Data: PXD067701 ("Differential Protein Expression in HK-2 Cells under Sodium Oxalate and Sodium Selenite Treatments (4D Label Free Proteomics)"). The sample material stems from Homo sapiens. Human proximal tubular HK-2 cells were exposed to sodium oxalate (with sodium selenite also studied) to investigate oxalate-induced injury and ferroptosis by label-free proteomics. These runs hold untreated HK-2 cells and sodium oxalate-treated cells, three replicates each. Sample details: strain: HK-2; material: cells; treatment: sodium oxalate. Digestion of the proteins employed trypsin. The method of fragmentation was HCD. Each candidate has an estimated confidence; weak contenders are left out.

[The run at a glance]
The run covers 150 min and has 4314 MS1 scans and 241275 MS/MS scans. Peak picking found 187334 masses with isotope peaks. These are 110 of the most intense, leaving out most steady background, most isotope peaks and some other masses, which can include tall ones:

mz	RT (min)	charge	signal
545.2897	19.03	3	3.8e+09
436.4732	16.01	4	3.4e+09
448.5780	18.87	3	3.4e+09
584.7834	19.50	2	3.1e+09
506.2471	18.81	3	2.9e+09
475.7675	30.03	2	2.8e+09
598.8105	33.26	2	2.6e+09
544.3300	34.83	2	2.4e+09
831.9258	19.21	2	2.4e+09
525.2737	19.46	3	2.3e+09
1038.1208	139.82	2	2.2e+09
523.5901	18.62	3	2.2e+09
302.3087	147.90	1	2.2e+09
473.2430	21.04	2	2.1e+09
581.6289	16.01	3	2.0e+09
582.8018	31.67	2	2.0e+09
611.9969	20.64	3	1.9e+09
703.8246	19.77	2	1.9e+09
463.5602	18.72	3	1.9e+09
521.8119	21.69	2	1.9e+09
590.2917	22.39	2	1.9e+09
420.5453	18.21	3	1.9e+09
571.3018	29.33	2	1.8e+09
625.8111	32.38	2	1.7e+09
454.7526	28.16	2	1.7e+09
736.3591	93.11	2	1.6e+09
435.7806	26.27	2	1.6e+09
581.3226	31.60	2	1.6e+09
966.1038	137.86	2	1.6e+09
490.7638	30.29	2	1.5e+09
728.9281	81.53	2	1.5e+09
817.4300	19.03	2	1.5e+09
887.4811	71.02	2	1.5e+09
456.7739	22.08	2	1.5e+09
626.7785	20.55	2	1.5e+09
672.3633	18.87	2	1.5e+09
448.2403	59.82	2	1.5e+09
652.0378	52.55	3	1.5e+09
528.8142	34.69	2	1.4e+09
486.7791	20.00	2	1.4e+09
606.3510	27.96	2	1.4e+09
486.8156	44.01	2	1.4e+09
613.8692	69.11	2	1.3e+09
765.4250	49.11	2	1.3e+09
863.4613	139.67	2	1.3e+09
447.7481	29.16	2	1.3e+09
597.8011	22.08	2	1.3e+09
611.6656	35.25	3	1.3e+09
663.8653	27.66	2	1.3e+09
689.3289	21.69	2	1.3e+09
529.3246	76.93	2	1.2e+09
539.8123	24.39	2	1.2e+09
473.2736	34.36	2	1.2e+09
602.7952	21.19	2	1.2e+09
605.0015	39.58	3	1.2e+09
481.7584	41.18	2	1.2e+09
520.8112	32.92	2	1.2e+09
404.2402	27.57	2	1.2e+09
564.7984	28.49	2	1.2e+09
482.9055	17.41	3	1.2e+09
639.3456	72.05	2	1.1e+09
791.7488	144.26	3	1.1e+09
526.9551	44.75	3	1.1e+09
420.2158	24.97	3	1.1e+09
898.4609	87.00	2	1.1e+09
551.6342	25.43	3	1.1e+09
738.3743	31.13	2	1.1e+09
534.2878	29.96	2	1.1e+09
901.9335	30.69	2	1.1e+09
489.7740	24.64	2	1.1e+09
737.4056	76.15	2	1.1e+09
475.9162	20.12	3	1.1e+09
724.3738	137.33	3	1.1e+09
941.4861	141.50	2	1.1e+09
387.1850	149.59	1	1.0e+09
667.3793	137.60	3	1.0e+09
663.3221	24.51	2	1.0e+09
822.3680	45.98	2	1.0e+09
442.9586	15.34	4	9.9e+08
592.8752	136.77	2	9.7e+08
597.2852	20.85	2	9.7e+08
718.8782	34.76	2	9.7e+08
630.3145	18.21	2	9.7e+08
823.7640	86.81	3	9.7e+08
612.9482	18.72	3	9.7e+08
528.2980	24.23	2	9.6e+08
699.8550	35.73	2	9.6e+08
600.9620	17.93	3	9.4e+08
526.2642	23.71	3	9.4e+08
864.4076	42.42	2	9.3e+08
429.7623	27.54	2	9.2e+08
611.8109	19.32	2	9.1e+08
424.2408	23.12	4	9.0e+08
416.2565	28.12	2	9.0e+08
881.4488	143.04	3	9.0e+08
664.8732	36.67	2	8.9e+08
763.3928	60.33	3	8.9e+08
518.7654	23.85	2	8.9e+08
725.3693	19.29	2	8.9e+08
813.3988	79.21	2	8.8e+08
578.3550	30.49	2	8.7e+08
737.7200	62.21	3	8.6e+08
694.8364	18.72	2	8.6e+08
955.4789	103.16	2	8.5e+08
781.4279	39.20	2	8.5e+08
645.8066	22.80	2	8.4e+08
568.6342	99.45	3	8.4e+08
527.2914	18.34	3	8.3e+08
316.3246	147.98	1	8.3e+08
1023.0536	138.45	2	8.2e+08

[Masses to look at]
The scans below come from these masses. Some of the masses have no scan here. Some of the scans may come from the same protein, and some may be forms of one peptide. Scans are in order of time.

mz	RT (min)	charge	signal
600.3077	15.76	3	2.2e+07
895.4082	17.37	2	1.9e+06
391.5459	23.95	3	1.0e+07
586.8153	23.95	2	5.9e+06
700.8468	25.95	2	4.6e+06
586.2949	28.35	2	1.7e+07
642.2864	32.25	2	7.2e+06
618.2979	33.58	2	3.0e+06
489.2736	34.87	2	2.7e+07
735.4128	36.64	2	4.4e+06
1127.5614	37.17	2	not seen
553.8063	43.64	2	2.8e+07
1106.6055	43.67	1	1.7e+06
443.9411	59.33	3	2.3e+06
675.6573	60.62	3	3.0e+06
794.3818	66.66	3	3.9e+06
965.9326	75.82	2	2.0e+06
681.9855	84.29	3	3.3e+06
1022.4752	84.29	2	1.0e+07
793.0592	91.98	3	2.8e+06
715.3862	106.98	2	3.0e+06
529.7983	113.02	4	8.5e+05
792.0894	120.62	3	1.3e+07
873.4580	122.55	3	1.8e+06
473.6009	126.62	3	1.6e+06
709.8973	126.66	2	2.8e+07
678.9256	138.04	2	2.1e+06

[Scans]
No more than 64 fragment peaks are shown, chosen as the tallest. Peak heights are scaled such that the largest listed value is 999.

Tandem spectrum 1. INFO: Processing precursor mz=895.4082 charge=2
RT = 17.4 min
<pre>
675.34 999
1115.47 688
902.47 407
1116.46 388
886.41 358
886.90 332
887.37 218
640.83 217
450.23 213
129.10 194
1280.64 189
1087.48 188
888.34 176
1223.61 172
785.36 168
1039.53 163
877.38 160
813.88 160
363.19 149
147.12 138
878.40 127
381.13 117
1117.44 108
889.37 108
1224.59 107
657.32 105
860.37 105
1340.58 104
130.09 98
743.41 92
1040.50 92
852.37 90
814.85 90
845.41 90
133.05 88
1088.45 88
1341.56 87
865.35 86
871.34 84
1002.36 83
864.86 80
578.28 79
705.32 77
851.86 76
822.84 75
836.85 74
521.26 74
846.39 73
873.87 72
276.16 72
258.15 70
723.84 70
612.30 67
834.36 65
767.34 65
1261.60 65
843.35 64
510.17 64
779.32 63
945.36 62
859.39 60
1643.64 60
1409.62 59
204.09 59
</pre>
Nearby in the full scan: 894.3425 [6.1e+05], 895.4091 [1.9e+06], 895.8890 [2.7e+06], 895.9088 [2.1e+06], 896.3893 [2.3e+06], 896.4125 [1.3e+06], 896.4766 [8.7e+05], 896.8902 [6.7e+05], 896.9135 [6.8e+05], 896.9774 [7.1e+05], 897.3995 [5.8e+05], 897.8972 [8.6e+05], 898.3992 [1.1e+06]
What it could be:
* YGC(cam)EGPSHGGLPGASSEK - 99%
Source protein: Nuclear factor NF-kappa-B p100 subunit (NFKB2, Q00653)
Interpreted peaks:
147.12: y1
276.16: y2
363.19: y3
450.23: y4
521.26: y5
578.28: y6
675.34: y7
902.47: y10
1039.53: y11
1223.61: y13
612.30: y13^2
1280.64: y14
640.83: y14^2
785.36: y16^2
813.88: y17^2
381.13: b3
510.17: b4
888.34: b8
945.36: b9
1002.36: b10
1115.47: b11
1340.58: b14
129.10: y1-H2O
130.09: y1-NH3
258.15: y2-H2O
657.32: y7-H2O
1409.62: b15-H2O
1087.48: a11
886.41: p-H2O^2
886.90: p-NH3^2
133.05: immonium C(cam)

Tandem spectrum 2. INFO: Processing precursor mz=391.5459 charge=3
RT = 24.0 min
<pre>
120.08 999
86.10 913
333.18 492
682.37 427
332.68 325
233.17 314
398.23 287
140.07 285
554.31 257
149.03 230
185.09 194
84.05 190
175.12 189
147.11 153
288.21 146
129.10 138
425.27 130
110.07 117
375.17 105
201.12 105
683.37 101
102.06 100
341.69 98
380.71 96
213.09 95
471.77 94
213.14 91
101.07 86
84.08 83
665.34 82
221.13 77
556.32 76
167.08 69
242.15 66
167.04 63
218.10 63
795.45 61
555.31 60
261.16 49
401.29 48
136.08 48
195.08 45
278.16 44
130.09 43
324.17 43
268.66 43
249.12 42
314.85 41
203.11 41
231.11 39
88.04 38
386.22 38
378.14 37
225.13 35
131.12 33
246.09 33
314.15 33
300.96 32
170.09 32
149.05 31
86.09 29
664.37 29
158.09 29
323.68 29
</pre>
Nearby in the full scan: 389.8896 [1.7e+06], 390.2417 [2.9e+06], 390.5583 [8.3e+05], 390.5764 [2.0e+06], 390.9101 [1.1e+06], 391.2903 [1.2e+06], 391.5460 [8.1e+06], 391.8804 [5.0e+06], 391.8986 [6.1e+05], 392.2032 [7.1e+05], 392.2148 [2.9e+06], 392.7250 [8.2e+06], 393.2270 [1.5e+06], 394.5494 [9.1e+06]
What it could be:
* ETFIQEHLR - 99%
Source protein: CD151 antigen (CD151, P48509)
Interpreted peaks:
175.12: y1
288.21: y2
425.27: y3
213.14: y3^2
554.31: y4
682.37: y5
341.69: y5^2
795.45: y6
398.23: y6^2
471.77: y7^2
314.85: y7^3
268.66: y4-H2O^2
664.37: y5-H2O
665.34: y5-NH3
332.68: y5-H2O^2
333.18: y5-NH3^2
213.09: b2-H2O
102.06: a1
203.11: a2
233.17: FI-CO internal
242.15: IQ internal
261.16: FI internal
84.05: immonium E-H2O
86.10: immonium L/I
101.07: immonium Q
110.07: immonium H
120.08: immonium F

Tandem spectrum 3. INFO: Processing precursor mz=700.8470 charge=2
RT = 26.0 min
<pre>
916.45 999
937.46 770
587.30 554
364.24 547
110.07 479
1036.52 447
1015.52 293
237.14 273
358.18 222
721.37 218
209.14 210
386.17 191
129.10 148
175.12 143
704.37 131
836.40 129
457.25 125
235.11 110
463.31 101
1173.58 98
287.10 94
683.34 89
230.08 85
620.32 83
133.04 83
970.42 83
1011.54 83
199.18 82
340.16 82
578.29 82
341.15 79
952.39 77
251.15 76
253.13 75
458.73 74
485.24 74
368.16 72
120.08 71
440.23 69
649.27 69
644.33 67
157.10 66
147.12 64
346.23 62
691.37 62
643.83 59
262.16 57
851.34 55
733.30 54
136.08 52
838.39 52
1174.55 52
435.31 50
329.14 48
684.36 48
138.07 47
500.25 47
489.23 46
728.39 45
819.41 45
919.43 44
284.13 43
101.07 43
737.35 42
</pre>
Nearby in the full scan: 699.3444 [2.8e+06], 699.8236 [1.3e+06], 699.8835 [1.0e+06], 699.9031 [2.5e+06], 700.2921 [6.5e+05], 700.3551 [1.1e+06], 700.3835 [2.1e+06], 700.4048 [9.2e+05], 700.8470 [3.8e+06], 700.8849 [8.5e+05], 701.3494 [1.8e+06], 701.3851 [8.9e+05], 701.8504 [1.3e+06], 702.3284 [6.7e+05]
What it could be:
* GGDGVVPDTELEGR - 90%
Source protein: Laminin subunit gamma-2 (LAMC2, Q13753)
Interpreted peaks:
175.12: y1
704.37: y6
916.45: y8
458.73: y8^2
1015.52: y9
643.83: y12^2
230.08: b3
287.10: b4
386.17: b5
485.24: b6
457.25: y4-NH3
368.16: b5-H2O
358.18: a5
644.33: y12^2 iso1

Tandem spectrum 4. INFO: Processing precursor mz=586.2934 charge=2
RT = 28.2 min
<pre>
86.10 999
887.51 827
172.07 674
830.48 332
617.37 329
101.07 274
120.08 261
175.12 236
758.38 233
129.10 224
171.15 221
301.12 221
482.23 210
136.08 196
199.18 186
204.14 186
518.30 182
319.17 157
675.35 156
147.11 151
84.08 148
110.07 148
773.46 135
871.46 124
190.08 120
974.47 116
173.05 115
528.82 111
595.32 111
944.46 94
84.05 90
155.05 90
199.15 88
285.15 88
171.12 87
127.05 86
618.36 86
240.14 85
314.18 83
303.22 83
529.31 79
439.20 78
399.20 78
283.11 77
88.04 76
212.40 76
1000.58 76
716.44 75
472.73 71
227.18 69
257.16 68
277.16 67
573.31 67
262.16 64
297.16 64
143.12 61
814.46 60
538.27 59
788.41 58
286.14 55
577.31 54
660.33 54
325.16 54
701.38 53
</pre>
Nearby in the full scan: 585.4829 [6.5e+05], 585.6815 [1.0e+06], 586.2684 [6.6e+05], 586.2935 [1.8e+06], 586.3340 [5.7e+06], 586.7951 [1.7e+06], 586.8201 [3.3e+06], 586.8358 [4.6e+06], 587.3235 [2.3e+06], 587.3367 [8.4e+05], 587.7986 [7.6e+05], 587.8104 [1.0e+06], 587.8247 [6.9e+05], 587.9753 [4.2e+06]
What it could be:
* DGQIYIYDGK - 99%
Source protein: WD repeat-containing protein 1 (WDR1, O75083)
Interpreted peaks:
147.11: y1
204.14: y2
319.17: y3
482.23: y4
595.32: y5
758.38: y6
871.46: y7
173.05: b2
301.12: b3
129.10: y1-H2O
577.31: y5-H2O
155.05: b2-H2O
283.11: b3-H2O
88.04: a1
84.05: immonium Q-NH3
84.08: immonium K-NH3
86.10: immonium L/I
101.07: immonium Q
136.08: immonium Y

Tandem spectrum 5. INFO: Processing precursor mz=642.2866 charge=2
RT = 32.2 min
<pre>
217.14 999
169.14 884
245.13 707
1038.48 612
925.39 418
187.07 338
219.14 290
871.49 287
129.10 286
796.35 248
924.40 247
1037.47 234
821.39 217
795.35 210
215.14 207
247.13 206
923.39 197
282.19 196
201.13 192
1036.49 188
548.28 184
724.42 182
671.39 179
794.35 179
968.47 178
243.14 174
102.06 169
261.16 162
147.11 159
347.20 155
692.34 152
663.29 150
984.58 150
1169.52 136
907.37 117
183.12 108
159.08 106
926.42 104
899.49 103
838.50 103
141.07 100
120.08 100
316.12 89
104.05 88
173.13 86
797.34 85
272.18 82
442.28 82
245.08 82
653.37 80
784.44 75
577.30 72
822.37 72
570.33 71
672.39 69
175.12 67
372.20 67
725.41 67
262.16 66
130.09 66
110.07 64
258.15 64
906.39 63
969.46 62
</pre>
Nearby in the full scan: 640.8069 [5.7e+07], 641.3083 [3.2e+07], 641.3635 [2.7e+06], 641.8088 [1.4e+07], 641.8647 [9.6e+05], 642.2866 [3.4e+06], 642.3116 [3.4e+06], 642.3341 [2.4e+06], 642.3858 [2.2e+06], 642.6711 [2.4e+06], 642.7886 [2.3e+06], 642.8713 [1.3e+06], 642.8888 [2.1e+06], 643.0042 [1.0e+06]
What it could be:
* ADEFEDMVAEK - 90%
Source protein: Large ribosomal subunit protein uL16 (RPL10, P27635)
Interpreted peaks:
147.11: y1
347.20: y3
577.30: y5
692.34: y6
821.39: y7
968.47: y8
187.07: b2
316.12: b3
129.10: y1-H2O
130.09: y1-NH3
258.15: y2-H2O
159.08: a2
102.06: immonium E
104.05: immonium M
120.08: immonium F

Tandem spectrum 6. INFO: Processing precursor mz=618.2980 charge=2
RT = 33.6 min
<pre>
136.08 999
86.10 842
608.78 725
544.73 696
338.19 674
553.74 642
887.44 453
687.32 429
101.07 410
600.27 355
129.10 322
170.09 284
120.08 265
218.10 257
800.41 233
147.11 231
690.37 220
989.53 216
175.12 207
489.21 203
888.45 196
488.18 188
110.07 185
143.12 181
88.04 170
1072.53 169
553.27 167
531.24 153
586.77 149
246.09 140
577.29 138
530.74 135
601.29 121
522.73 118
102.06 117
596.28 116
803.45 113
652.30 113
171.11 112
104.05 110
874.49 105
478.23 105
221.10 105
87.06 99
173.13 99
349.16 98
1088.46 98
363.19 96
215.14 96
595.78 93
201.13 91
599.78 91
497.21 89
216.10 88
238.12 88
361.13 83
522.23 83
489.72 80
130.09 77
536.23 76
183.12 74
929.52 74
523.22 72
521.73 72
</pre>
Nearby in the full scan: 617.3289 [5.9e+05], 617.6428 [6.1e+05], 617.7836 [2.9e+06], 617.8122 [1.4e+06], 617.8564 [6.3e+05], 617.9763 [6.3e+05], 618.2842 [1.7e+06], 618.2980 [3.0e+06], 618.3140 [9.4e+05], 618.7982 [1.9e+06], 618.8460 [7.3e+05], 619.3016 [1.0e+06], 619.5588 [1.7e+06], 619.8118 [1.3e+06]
What it could be:
* YGQSLSFDYR - 99%
Source protein: Laminin subunit gamma-2 (LAMC2, Q13753)
Interpreted peaks:
175.12: y1
338.19: y2
600.27: y4
687.32: y5
800.41: y6
887.44: y7
1072.53: y9
221.10: b2
349.16: b3
86.10: immonium L/I
88.04: immonium D
101.07: immonium Q
120.08: immonium F
136.08: immonium Y

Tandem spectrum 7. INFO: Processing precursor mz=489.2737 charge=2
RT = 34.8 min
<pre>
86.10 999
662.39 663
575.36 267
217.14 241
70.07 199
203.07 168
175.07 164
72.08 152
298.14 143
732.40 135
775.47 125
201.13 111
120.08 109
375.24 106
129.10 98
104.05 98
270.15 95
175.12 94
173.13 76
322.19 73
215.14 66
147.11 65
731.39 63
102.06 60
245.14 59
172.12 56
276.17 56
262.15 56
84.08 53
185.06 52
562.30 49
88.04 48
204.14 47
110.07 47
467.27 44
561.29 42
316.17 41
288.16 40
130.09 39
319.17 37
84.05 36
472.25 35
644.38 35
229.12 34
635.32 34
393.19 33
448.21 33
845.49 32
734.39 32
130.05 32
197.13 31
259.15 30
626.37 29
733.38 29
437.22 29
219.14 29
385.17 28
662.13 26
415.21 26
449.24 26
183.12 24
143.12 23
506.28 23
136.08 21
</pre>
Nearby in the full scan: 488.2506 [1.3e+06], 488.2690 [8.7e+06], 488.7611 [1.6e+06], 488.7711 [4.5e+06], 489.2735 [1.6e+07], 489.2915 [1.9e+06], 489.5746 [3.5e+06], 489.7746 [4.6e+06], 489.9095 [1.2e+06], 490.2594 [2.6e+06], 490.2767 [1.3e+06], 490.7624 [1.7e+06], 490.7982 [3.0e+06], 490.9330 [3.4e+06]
What it could be:
* DSLSSLVTR - 99%
Source protein: Laminin subunit gamma-2 (LAMC2, Q13753)
Interpreted peaks:
175.12: y1
276.17: y2
375.24: y3
575.36: y5
662.39: y6
775.47: y7
203.07: b2
259.15: y2-NH3
644.38: y6-H2O
845.49: y8-NH3
185.06: b2-H2O
298.14: b3-H2O
385.17: b4-H2O
88.04: a1
175.07: a2
288.16: a3
173.13: SL-CO internal
183.12: SL-H2O internal
201.13: SL internal
72.08: immonium V
86.10: immonium L/I

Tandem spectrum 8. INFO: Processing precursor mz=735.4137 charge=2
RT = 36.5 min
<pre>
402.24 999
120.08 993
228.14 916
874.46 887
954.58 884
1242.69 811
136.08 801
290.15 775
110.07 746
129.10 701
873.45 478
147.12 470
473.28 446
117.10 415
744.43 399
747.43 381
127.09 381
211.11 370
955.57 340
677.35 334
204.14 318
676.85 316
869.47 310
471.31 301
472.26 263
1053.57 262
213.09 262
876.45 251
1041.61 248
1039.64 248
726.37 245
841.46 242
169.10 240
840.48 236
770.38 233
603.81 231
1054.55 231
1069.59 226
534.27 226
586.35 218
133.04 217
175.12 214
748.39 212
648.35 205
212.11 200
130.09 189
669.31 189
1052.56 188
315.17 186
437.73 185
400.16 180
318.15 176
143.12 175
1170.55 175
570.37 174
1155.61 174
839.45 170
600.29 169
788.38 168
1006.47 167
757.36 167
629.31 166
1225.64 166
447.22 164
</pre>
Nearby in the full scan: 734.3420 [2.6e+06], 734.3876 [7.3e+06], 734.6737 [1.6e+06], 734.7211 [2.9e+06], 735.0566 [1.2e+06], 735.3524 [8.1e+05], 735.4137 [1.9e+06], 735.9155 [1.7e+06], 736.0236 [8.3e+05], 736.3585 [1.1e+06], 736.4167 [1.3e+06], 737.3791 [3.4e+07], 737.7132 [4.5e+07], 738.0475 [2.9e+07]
What it could be:
* VQSNSPISALAPTGK - 99%
Source protein: Vesicle-associated membrane protein-associated protein B/C (VAPB, O95292)
Interpreted peaks:
147.12: y1
204.14: y2
402.24: y4
473.28: y5
744.43: y8
954.58: y10
1041.61: y11
1242.69: y13
228.14: b2
315.17: b3
129.10: y1-H2O
130.09: y1-NH3
677.35: y14-NH3^2
211.11: b2-NH3

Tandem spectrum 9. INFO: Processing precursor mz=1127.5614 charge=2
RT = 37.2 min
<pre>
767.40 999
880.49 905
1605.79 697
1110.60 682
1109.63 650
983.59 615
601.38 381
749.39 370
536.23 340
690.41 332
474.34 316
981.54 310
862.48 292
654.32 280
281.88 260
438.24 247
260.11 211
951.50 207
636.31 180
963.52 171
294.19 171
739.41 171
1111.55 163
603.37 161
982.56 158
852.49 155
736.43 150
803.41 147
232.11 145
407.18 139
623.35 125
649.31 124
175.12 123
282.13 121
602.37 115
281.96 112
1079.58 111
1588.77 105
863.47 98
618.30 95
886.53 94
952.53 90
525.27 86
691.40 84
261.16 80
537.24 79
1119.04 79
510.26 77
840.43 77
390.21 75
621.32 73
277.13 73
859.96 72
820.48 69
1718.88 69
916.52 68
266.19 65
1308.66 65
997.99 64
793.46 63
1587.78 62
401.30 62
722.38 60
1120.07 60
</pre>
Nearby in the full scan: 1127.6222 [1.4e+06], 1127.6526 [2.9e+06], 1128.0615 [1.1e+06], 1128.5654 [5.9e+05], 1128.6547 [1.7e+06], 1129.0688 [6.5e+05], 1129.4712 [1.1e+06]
What it could be:
* C(cam)VFELPAENDKPHDVEINK - 90%
Source protein: Vesicle-associated membrane protein-associated protein B/C (VAPB, O95292)
Interpreted peaks:
261.16: y2
951.50: y8
1079.58: y9
1308.66: y11
1605.79: y14
803.41: y14^2
1718.88: y15
859.96: y15^2
997.99: y17^2
260.11: b2
407.18: b3
536.23: b4
649.31: b5
1587.78: y14-H2O
1588.77: y14-NH3
232.11: a2
1119.04: p-NH3^2

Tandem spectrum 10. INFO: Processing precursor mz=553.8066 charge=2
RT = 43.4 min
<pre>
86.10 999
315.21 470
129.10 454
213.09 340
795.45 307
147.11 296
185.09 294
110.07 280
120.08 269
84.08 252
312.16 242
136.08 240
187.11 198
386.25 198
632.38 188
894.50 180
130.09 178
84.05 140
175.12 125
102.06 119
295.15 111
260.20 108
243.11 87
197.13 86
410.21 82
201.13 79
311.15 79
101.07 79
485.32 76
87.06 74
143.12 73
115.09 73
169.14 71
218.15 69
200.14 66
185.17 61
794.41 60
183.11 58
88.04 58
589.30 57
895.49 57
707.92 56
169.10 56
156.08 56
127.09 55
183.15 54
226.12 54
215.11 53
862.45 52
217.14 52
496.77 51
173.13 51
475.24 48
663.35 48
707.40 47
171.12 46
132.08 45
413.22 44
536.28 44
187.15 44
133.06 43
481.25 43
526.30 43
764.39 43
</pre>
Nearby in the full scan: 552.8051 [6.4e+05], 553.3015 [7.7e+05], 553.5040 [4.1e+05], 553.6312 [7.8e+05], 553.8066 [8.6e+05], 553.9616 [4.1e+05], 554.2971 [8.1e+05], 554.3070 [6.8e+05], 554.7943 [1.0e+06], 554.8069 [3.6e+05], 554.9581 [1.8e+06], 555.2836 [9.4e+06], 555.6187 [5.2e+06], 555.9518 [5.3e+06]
What it could be:
* DPVYFVAPAK - 99%
Source protein: Laminin subunit gamma-2 (LAMC2, Q13753)
Interpreted peaks:
147.11: y1
218.15: y2
315.21: y3
386.25: y4
485.32: y5
632.38: y6
795.45: y7
894.50: y8
213.09: b2
312.16: b3
129.10: y1-H2O
130.09: y1-NH3
200.14: y2-H2O
201.13: y2-NH3
88.04: a1
185.09: a2
143.12: VA-CO internal
169.10: AP internal
169.14: PV-CO internal
171.12: VA internal
197.13: PV internal
410.21: VYF internal
481.25: YFVA internal
84.08: immonium K-NH3
120.08: immonium F
136.08: immonium Y

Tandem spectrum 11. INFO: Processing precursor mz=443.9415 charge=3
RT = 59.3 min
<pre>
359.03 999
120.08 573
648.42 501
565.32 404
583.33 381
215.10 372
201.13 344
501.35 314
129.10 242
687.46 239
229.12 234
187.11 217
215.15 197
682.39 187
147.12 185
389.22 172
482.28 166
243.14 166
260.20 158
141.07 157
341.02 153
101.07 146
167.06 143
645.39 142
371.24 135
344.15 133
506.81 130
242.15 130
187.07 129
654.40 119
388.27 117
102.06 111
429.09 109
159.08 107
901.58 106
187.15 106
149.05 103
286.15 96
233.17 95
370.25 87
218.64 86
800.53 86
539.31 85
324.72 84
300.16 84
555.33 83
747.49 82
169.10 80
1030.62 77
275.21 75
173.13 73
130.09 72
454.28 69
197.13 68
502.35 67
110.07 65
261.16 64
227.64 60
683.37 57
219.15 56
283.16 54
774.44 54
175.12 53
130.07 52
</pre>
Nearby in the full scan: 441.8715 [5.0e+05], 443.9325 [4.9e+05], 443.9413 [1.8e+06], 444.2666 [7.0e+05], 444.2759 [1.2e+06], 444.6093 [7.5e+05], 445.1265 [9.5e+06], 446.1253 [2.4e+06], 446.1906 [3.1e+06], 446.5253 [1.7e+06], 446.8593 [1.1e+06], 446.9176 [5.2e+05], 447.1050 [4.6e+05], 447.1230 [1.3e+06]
What it could be:
* ERPVTVFLQLK - 99%
Source protein: Nuclear factor NF-kappa-B p100 subunit (NFKB2, Q00653)
Interpreted peaks:
147.12: y1
260.20: y2
501.35: y4
648.42: y5
324.72: y5^2
747.49: y6
286.15: b2
482.28: b4
583.33: b5
682.39: b6
129.10: y1-H2O
130.09: y1-NH3
370.25: y3-H2O
371.24: y3-NH3
565.32: b5-H2O
283.16: b5-H2O^2
102.06: a1
454.28: a4
389.22: FLQ internal
101.07: immonium Q
120.08: immonium F

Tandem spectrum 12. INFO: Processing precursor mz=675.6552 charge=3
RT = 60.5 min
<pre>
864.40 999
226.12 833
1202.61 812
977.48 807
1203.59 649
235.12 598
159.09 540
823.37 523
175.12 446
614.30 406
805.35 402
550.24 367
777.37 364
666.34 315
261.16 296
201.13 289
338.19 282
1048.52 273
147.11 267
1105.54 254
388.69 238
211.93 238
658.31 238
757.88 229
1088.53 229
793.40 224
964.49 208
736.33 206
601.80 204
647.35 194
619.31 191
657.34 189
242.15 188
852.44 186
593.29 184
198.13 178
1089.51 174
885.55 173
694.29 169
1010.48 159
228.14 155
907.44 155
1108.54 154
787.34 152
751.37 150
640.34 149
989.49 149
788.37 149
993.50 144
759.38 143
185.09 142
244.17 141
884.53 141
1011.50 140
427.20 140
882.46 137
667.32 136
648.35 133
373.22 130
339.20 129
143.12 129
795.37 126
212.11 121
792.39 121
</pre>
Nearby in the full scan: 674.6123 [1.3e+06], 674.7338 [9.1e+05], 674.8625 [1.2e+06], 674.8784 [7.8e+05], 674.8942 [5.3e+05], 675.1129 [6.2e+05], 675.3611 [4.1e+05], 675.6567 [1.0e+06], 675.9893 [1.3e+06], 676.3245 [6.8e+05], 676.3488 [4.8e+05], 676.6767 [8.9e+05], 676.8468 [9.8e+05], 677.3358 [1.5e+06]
What it could be:
* HPSNNWSPQLSYFEYR - 99%
Source protein: Laminin subunit gamma-2 (LAMC2, Q13753)
Interpreted peaks:
175.12: y1
338.19: y2
614.30: y4
777.37: y5
864.40: y6
977.48: y7
1105.54: y8
1202.61: y9
601.80: y9^2
235.12: b2
550.24: b5
736.33: b6
823.37: b7
1088.53: y8-NH3
593.29: y9-NH3^2
805.35: b7-H2O
159.09: immonium W

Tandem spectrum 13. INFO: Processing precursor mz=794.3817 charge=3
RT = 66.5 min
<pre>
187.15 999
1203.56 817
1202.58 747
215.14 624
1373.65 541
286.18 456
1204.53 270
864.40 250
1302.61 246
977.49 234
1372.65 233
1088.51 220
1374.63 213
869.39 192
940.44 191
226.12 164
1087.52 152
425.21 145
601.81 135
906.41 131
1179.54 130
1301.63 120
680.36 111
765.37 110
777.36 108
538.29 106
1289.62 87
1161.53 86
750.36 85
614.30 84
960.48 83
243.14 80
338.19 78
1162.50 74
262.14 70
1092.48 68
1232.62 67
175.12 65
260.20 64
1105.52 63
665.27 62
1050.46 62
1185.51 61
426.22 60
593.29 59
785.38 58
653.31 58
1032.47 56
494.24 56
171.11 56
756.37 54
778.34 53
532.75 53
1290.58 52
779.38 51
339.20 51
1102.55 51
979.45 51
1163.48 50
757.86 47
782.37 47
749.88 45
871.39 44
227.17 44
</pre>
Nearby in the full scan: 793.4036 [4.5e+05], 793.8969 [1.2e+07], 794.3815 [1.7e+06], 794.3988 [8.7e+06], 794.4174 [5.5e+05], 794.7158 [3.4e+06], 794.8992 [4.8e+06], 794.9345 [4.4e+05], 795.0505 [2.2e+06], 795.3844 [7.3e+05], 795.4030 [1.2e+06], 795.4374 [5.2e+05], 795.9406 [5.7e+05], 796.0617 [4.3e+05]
Against scan 12, the neutral mass is about 356.18 Da heavier. Shared peaks include that scan's y1, y2, y4, y5, y6, y7, y8 and y9^2. Shifted by that mass: that scan's b5 to 906.41 (b8 here), b7 to 1179.54 (b10 here).
What it could be:
* LNEHPSNNWSPQLSYFEYR - 99%
Source protein: Laminin subunit gamma-2 (LAMC2, Q13753)
Interpreted peaks:
175.12: y1
338.19: y2
614.30: y4
777.36: y5
864.40: y6
977.49: y7
1105.52: y8
1202.58: y9
601.81: y9^2
1289.62: y10
494.24: b4
906.41: b8
1092.48: b9
1179.54: b10
1087.52: y8-H2O
1088.51: y8-NH3
593.29: y9-NH3^2
1161.53: b10-H2O
1162.50: b10-NH3
750.36: b13-H2O^2
339.20: PQL internal
Probably co-isolated: TIAVDFASEDIYDK, charge 2, m/z 793.90; its peaks: b2 215.14, y2 262.14, y3 425.21, y7 869.39, y8 940.44, y12 1372.65

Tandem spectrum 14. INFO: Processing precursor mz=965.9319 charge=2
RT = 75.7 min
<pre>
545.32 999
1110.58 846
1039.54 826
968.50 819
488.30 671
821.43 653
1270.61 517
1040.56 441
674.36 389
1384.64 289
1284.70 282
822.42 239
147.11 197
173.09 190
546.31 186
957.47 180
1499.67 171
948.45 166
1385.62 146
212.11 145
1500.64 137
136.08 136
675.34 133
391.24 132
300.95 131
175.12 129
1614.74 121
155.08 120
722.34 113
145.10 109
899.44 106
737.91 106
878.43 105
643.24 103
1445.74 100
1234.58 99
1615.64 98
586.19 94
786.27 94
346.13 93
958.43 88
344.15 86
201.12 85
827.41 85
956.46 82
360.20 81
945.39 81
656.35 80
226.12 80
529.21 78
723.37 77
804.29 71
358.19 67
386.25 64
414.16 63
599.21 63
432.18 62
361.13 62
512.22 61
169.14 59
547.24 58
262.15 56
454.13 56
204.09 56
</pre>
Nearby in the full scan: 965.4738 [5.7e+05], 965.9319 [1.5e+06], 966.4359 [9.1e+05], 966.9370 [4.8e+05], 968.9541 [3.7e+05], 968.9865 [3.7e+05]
What it could be:
* ATGSDDNC(cam)AAFFEGPPFK - 99%
Source protein: WD repeat-containing protein 1 (WDR1, O75083)
Interpreted peaks:
147.11: y1
391.24: y3
488.30: y4
545.32: y5
674.36: y6
821.43: y7
968.50: y8
1039.54: y9
1110.58: y10
1270.61: y11
1384.64: y12
1499.67: y13
173.09: b2
432.18: b5
656.35: y6-H2O
155.08: b2-H2O
212.11: b3-H2O
643.24: b7-H2O
145.10: a2

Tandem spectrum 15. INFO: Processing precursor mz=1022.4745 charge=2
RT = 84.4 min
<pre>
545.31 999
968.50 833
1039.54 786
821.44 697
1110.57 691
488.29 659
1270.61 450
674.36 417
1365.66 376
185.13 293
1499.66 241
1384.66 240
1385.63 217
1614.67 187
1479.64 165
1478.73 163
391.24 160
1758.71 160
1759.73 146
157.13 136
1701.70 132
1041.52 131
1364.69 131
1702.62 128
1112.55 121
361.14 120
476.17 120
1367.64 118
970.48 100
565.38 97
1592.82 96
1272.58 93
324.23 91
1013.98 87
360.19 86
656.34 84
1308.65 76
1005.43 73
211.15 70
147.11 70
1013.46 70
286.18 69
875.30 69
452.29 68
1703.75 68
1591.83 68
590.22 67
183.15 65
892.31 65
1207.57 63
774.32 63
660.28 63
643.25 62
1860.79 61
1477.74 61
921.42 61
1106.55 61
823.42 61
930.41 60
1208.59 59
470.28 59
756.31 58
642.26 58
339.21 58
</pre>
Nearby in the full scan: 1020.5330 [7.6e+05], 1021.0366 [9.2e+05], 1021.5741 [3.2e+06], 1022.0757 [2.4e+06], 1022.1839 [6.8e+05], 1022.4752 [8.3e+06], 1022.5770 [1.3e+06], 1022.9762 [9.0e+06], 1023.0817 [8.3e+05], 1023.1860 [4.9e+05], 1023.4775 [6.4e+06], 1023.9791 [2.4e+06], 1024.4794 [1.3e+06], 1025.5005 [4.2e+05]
Compared with scan 14, this peptide measures about 113.09 Da heavier. Recurring here: scan 14's y6, y7, y8, y9, y10, y11, y12 and y13. Shifted by that mass: that scan's b2 to 286.18 (b3 here).
What it could be:
* LATGSDDNC(cam)AAFFEGPPFK - 99%
Source protein: WD repeat-containing protein 1 (WDR1, O75083)
Interpreted peaks:
147.11: y1
391.24: y3
488.29: y4
545.31: y5
674.36: y6
821.44: y7
968.50: y8
1039.54: y9
1110.57: y10
1270.61: y11
1384.66: y12
1499.66: y13
930.41: y17^2
185.13: b2
286.18: b3
660.28: b7
470.28: y4-H2O
656.34: y6-H2O
1367.64: y12-NH3
921.42: y17-H2O^2
157.13: a2
1013.46: p-H2O^2
1013.98: p-NH3^2

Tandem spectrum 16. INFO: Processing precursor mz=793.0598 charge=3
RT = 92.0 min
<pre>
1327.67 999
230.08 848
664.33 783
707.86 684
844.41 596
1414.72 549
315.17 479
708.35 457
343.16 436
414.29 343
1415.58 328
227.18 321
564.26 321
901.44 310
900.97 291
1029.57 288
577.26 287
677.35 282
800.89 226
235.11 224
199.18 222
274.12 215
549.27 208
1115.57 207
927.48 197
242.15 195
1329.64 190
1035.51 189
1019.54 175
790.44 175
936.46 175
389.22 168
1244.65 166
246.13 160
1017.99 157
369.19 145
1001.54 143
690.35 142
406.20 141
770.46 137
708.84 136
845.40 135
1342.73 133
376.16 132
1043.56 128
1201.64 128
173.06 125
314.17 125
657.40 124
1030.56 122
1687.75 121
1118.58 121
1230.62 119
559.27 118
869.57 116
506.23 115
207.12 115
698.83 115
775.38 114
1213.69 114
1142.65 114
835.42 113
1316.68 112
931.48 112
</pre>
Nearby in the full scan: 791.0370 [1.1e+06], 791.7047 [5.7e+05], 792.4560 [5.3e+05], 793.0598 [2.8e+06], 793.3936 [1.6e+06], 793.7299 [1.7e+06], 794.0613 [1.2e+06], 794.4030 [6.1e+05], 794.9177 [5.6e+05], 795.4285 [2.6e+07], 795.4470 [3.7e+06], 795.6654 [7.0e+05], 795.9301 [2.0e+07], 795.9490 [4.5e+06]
What it could be:
* DGGIYAISWSPDSTHLLSASGDK - 99%
Source protein: WD repeat-containing protein 1 (WDR1, O75083)
Interpreted peaks:
406.20: y4
564.26: y6
677.35: y7
790.44: y8
927.48: y9
1115.57: y11
1230.62: y12
1327.67: y13
664.33: y13^2
1414.72: y14
707.86: y14^2
800.89: y15^2
844.41: y16^2
900.97: y17^2
936.46: y18^2
1017.99: y19^2
173.06: b2
230.08: b3
343.16: b4
506.23: b5
577.26: b6
690.35: b7
274.12: y6-NH3^2
549.27: y11-H2O^2
698.83: y14-H2O^2
835.42: y16-H2O^2
315.17: a4
199.18: LL-CO internal
207.12: YA-CO internal
227.18: LL internal
235.11: YA internal

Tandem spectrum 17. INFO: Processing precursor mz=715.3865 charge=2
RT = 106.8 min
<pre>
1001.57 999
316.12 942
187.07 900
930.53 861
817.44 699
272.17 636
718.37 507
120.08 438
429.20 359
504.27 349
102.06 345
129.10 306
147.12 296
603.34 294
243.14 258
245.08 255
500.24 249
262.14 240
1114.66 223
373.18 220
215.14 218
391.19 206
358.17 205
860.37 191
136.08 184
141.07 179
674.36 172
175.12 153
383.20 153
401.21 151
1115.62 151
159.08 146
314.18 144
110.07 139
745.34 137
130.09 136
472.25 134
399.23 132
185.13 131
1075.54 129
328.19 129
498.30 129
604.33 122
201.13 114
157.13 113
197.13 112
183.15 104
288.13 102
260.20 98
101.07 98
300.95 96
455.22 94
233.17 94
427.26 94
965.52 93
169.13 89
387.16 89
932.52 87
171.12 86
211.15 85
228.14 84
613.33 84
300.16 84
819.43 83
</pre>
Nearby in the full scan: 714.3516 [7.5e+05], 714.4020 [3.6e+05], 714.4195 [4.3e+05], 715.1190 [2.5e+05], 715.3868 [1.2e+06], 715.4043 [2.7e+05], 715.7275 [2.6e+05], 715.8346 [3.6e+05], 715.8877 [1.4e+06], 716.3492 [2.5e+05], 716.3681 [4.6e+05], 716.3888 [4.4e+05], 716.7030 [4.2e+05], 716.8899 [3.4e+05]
What it could be:
* ADELALVDVLEDK - 50%
* ADELALVDVIEDK - 50%
The sequence fits with Ile and with Leu.
Source protein: L-lactate dehydrogenase A chain (LDHA, P00338) (or a close relative)
Interpreted peaks (best match):
147.12: y1
262.14: y2
391.19: y3
504.27: y4
603.34: y5
718.37: y6
817.44: y7
930.53: y8
1001.57: y9
1114.66: y10
187.07: b2
316.12: b3
429.20: b4
500.24: b5
613.33: b6
129.10: y1-H2O
130.09: y1-NH3
373.18: y3-H2O
159.08: a2
288.13: a3
401.21: a4
157.13: LA-CO internal
185.13: LA internal
215.14: EL-CO internal
243.14: EL internal
245.08: DE internal
314.18: ELA internal
328.19: LVD internal
358.17: DEL internal
427.26: ELAL internal
102.06: immonium E

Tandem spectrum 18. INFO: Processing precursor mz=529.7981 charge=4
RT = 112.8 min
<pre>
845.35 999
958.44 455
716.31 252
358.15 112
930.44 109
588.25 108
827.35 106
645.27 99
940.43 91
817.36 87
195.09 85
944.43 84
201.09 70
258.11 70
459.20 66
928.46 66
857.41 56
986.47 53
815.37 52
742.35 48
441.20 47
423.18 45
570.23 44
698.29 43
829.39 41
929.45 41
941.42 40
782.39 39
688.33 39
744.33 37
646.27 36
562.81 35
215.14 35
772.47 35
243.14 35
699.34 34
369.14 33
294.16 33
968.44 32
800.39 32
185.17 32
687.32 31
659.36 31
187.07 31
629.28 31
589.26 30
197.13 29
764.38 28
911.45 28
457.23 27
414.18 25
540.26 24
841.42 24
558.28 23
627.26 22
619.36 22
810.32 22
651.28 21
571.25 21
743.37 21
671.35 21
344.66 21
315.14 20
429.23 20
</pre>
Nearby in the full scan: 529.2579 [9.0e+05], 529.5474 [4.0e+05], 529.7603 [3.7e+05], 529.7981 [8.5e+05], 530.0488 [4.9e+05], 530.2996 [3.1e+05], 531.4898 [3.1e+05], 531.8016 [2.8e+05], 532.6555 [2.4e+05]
What it could be:
* VPLHSLAC(cam)LGLLVLHDSDR with an M+1 precursor - 60%
Source protein: Molybdate-anion transporter (MFSD5, Q6N075), if the peptide is right
Interpreted peaks:
315.14: y5^2
742.35: y6
841.42: y7
562.81: y10^2
619.36: y11^2
197.13: b2

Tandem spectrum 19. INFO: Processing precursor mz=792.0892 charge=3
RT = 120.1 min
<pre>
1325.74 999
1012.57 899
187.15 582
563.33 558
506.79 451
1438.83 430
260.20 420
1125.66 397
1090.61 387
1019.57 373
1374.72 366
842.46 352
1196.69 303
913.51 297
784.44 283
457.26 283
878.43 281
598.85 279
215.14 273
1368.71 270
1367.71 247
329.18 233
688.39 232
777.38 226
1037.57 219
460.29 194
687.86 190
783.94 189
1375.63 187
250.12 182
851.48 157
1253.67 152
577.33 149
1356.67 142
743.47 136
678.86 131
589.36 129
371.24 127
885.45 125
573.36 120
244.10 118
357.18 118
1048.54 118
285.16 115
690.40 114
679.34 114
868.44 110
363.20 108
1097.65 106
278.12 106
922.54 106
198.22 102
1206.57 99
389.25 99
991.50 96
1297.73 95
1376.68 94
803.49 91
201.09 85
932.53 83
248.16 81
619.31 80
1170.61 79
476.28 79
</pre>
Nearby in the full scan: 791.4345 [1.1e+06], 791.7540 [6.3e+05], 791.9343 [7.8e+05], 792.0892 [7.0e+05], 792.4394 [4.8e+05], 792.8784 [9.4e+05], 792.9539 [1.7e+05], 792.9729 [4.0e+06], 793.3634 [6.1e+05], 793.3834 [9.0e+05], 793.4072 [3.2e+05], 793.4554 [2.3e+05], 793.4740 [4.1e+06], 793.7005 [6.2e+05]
What it could be: no peptide assigned

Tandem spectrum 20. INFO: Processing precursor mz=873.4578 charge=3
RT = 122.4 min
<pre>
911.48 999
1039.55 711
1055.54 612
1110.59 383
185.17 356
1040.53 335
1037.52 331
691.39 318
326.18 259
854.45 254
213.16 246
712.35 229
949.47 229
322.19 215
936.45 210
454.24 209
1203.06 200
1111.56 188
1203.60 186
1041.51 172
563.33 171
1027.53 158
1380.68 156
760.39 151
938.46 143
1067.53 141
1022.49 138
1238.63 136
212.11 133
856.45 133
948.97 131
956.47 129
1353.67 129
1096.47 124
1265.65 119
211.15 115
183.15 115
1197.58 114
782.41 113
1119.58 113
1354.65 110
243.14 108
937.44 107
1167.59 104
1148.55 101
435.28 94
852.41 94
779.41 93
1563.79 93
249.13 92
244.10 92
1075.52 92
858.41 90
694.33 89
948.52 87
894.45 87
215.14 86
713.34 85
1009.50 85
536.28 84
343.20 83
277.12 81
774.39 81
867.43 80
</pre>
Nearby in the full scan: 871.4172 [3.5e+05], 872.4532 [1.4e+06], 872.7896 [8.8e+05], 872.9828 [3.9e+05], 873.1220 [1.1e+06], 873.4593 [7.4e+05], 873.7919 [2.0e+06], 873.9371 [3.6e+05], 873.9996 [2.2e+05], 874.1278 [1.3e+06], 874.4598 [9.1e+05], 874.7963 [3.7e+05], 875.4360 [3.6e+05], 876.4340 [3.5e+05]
What it could be:
* EFANIHPFVPLDQAQGYQQLFR - 99%
Source protein: Glycine dehydrogenase (decarboxylating), mitochondrial (GLDC, P23378)
Interpreted peaks:
322.19: y2
435.28: y3
563.33: y4
691.39: y5
854.45: y6
911.48: y7
1039.55: y8
1110.59: y9
1238.63: y10
1353.67: y11
1563.79: y13
782.41: y13^2
277.12: b2
712.35: b6
956.47: b8
1055.54: b9
1265.65: b11
1380.68: b12
894.45: y7-NH3
1022.49: y8-NH3
694.33: b6-H2O
938.46: b8-H2O
1037.52: b9-H2O
249.13: a2
867.43: p-H2O^3
183.15: PL-CO internal
211.15: PL internal
244.10: DQ internal

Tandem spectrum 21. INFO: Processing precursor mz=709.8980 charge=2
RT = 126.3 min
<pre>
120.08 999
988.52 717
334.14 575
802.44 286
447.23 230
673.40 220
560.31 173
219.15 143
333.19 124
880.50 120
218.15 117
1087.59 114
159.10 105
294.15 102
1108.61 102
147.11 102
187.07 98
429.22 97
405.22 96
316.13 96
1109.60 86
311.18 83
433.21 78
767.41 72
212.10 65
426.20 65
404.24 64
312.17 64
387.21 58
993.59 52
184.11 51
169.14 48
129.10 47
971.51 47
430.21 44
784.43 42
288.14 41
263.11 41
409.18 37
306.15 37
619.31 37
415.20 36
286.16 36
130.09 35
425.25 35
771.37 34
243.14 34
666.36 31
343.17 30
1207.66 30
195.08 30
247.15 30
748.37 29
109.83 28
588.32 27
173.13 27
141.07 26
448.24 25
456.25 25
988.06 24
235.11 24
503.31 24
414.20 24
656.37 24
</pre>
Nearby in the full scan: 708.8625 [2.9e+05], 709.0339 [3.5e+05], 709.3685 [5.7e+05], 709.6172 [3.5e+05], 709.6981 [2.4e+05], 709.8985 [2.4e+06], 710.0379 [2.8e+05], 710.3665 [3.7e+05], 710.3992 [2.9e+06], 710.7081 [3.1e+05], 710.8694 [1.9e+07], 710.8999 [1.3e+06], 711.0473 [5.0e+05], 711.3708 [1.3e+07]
What it could be:
* NPVDILTYVAWK - 99%
Source protein: L-lactate dehydrogenase A chain (LDHA, P00338) (or a close relative)
Interpreted peaks:
147.11: y1
333.19: y2
404.24: y3
503.31: y4
666.36: y5
767.41: y6
880.50: y7
993.59: y8
1108.61: y9
1207.66: y10
212.10: b2
311.18: b3
426.20: b4
129.10: y1-H2O
130.09: y1-NH3
387.21: y3-NH3
195.08: b2-NH3
294.15: b3-NH3
409.18: b4-NH3
184.11: a2
159.10: immonium W

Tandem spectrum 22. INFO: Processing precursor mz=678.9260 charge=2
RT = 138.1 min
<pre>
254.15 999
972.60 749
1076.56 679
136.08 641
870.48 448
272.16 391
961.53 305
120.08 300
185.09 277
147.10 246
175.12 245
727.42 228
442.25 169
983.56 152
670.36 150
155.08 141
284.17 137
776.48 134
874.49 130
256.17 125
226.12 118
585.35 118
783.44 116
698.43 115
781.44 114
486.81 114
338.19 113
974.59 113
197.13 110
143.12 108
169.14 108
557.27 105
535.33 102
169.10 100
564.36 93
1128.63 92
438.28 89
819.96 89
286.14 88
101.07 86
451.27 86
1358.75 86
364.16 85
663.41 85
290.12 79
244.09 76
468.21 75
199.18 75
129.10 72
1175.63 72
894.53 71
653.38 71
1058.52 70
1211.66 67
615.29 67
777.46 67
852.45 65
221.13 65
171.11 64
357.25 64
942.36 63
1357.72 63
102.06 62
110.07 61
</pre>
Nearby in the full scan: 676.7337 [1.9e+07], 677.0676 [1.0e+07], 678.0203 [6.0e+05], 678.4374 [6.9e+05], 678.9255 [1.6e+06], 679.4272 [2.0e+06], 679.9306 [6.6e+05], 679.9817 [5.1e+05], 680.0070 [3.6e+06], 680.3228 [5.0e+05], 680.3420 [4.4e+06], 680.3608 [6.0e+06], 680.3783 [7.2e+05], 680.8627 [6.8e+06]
What it could be:
* GTLLPVIQFLQK - 55%
Source protein: Periodic tryptophan protein 2 homolog (PWP2, Q15269), if the peptide is right
Interpreted peaks:
535.33: y4
776.48: y6
972.60: y8
486.81: y8^2
272.16: b3
129.10: y1-H2O
254.15: b3-H2O
585.35: PVIQF internal
101.07: immonium Q
120.08: immonium F

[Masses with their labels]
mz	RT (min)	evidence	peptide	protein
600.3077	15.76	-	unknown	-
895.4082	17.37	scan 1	YGC(cam)EGPSHGGLPGASSEK	NFKB2
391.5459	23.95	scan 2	ETFIQEHLR	CD151
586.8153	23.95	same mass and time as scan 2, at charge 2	ETFIQEHLR	CD151
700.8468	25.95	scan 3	GGDGVVPDTELEGR	LAMC2
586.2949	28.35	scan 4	DGQIYIYDGK	WDR1
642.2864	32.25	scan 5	ADEFEDMVAEK	RPL10
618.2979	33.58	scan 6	YGQSLSFDYR	LAMC2
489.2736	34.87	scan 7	DSLSSLVTR	LAMC2
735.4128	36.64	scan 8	VQSNSPISALAPTGK	VAPB
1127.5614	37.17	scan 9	C(cam)VFELPAENDKPHDVEINK	VAPB
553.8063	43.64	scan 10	DPVYFVAPAK	LAMC2
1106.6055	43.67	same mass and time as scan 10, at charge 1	DPVYFVAPAK	LAMC2
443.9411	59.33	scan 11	ERPVTVFLQLK	NFKB2
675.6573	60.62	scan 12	HPSNNWSPQLSYFEYR	LAMC2
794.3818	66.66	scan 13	LNEHPSNNWSPQLSYFEYR	LAMC2
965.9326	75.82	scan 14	ATGSDDNC(cam)AAFFEGPPFK	WDR1
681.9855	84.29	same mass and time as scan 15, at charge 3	LATGSDDNC(cam)AAFFEGPPFK	WDR1
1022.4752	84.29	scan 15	LATGSDDNC(cam)AAFFEGPPFK	WDR1
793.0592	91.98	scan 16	DGGIYAISWSPDSTHLLSASGDK	WDR1
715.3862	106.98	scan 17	ADELALVDVLEDK (I or L uncertain)	LDHA (or a close relative)
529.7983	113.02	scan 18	VPLHSLAC(cam)LGLLVLHDSDR with an M+1 precursor (uncertain)	MFSD5, if the peptide is right
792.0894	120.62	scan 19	unknown	-
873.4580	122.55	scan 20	EFANIHPFVPLDQAQGYQQLFR	GLDC
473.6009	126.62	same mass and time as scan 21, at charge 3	NPVDILTYVAWK	LDHA (or a close relative)
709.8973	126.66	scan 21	NPVDILTYVAWK	LDHA (or a close relative)
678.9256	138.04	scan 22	GTLLPVIQFLQK (uncertain)	PWP2, if the peptide is right

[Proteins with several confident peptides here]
- Scans 1 and 11: 2 peptides of Nuclear factor NF-kappa-B p100 subunit (NFKB2, Q00653). These scans cover residues 55-72 and 300-310 of its 900 residues.
- Scans 3, 6, 7, 10, 12 and 13: 6 peptides of Laminin subunit gamma-2 (LAMC2, Q13753). These scans cover residues 247-256, 265-274, 319-337, 639-652 and 879-887 of its 1193 residues.
- Scans 4, 14, 15 and 16: 4 peptides of WD repeat-containing protein 1 (WDR1, O75083). These scans cover residues 162-180, 210-219 and 234-256 of its 606 residues.
- Scans 8 and 9: 2 peptides of Vesicle-associated membrane protein-associated protein B/C (VAPB, O95292). These scans cover residues 121-139 and 202-216 of its 243 residues.
- Scans 17 and 21: 2 peptides of L-lactate dehydrogenase A chain (LDHA, P00338). These scans cover residues 45-57 and 138-149 of its 332 residues. Each could also come from a close relative.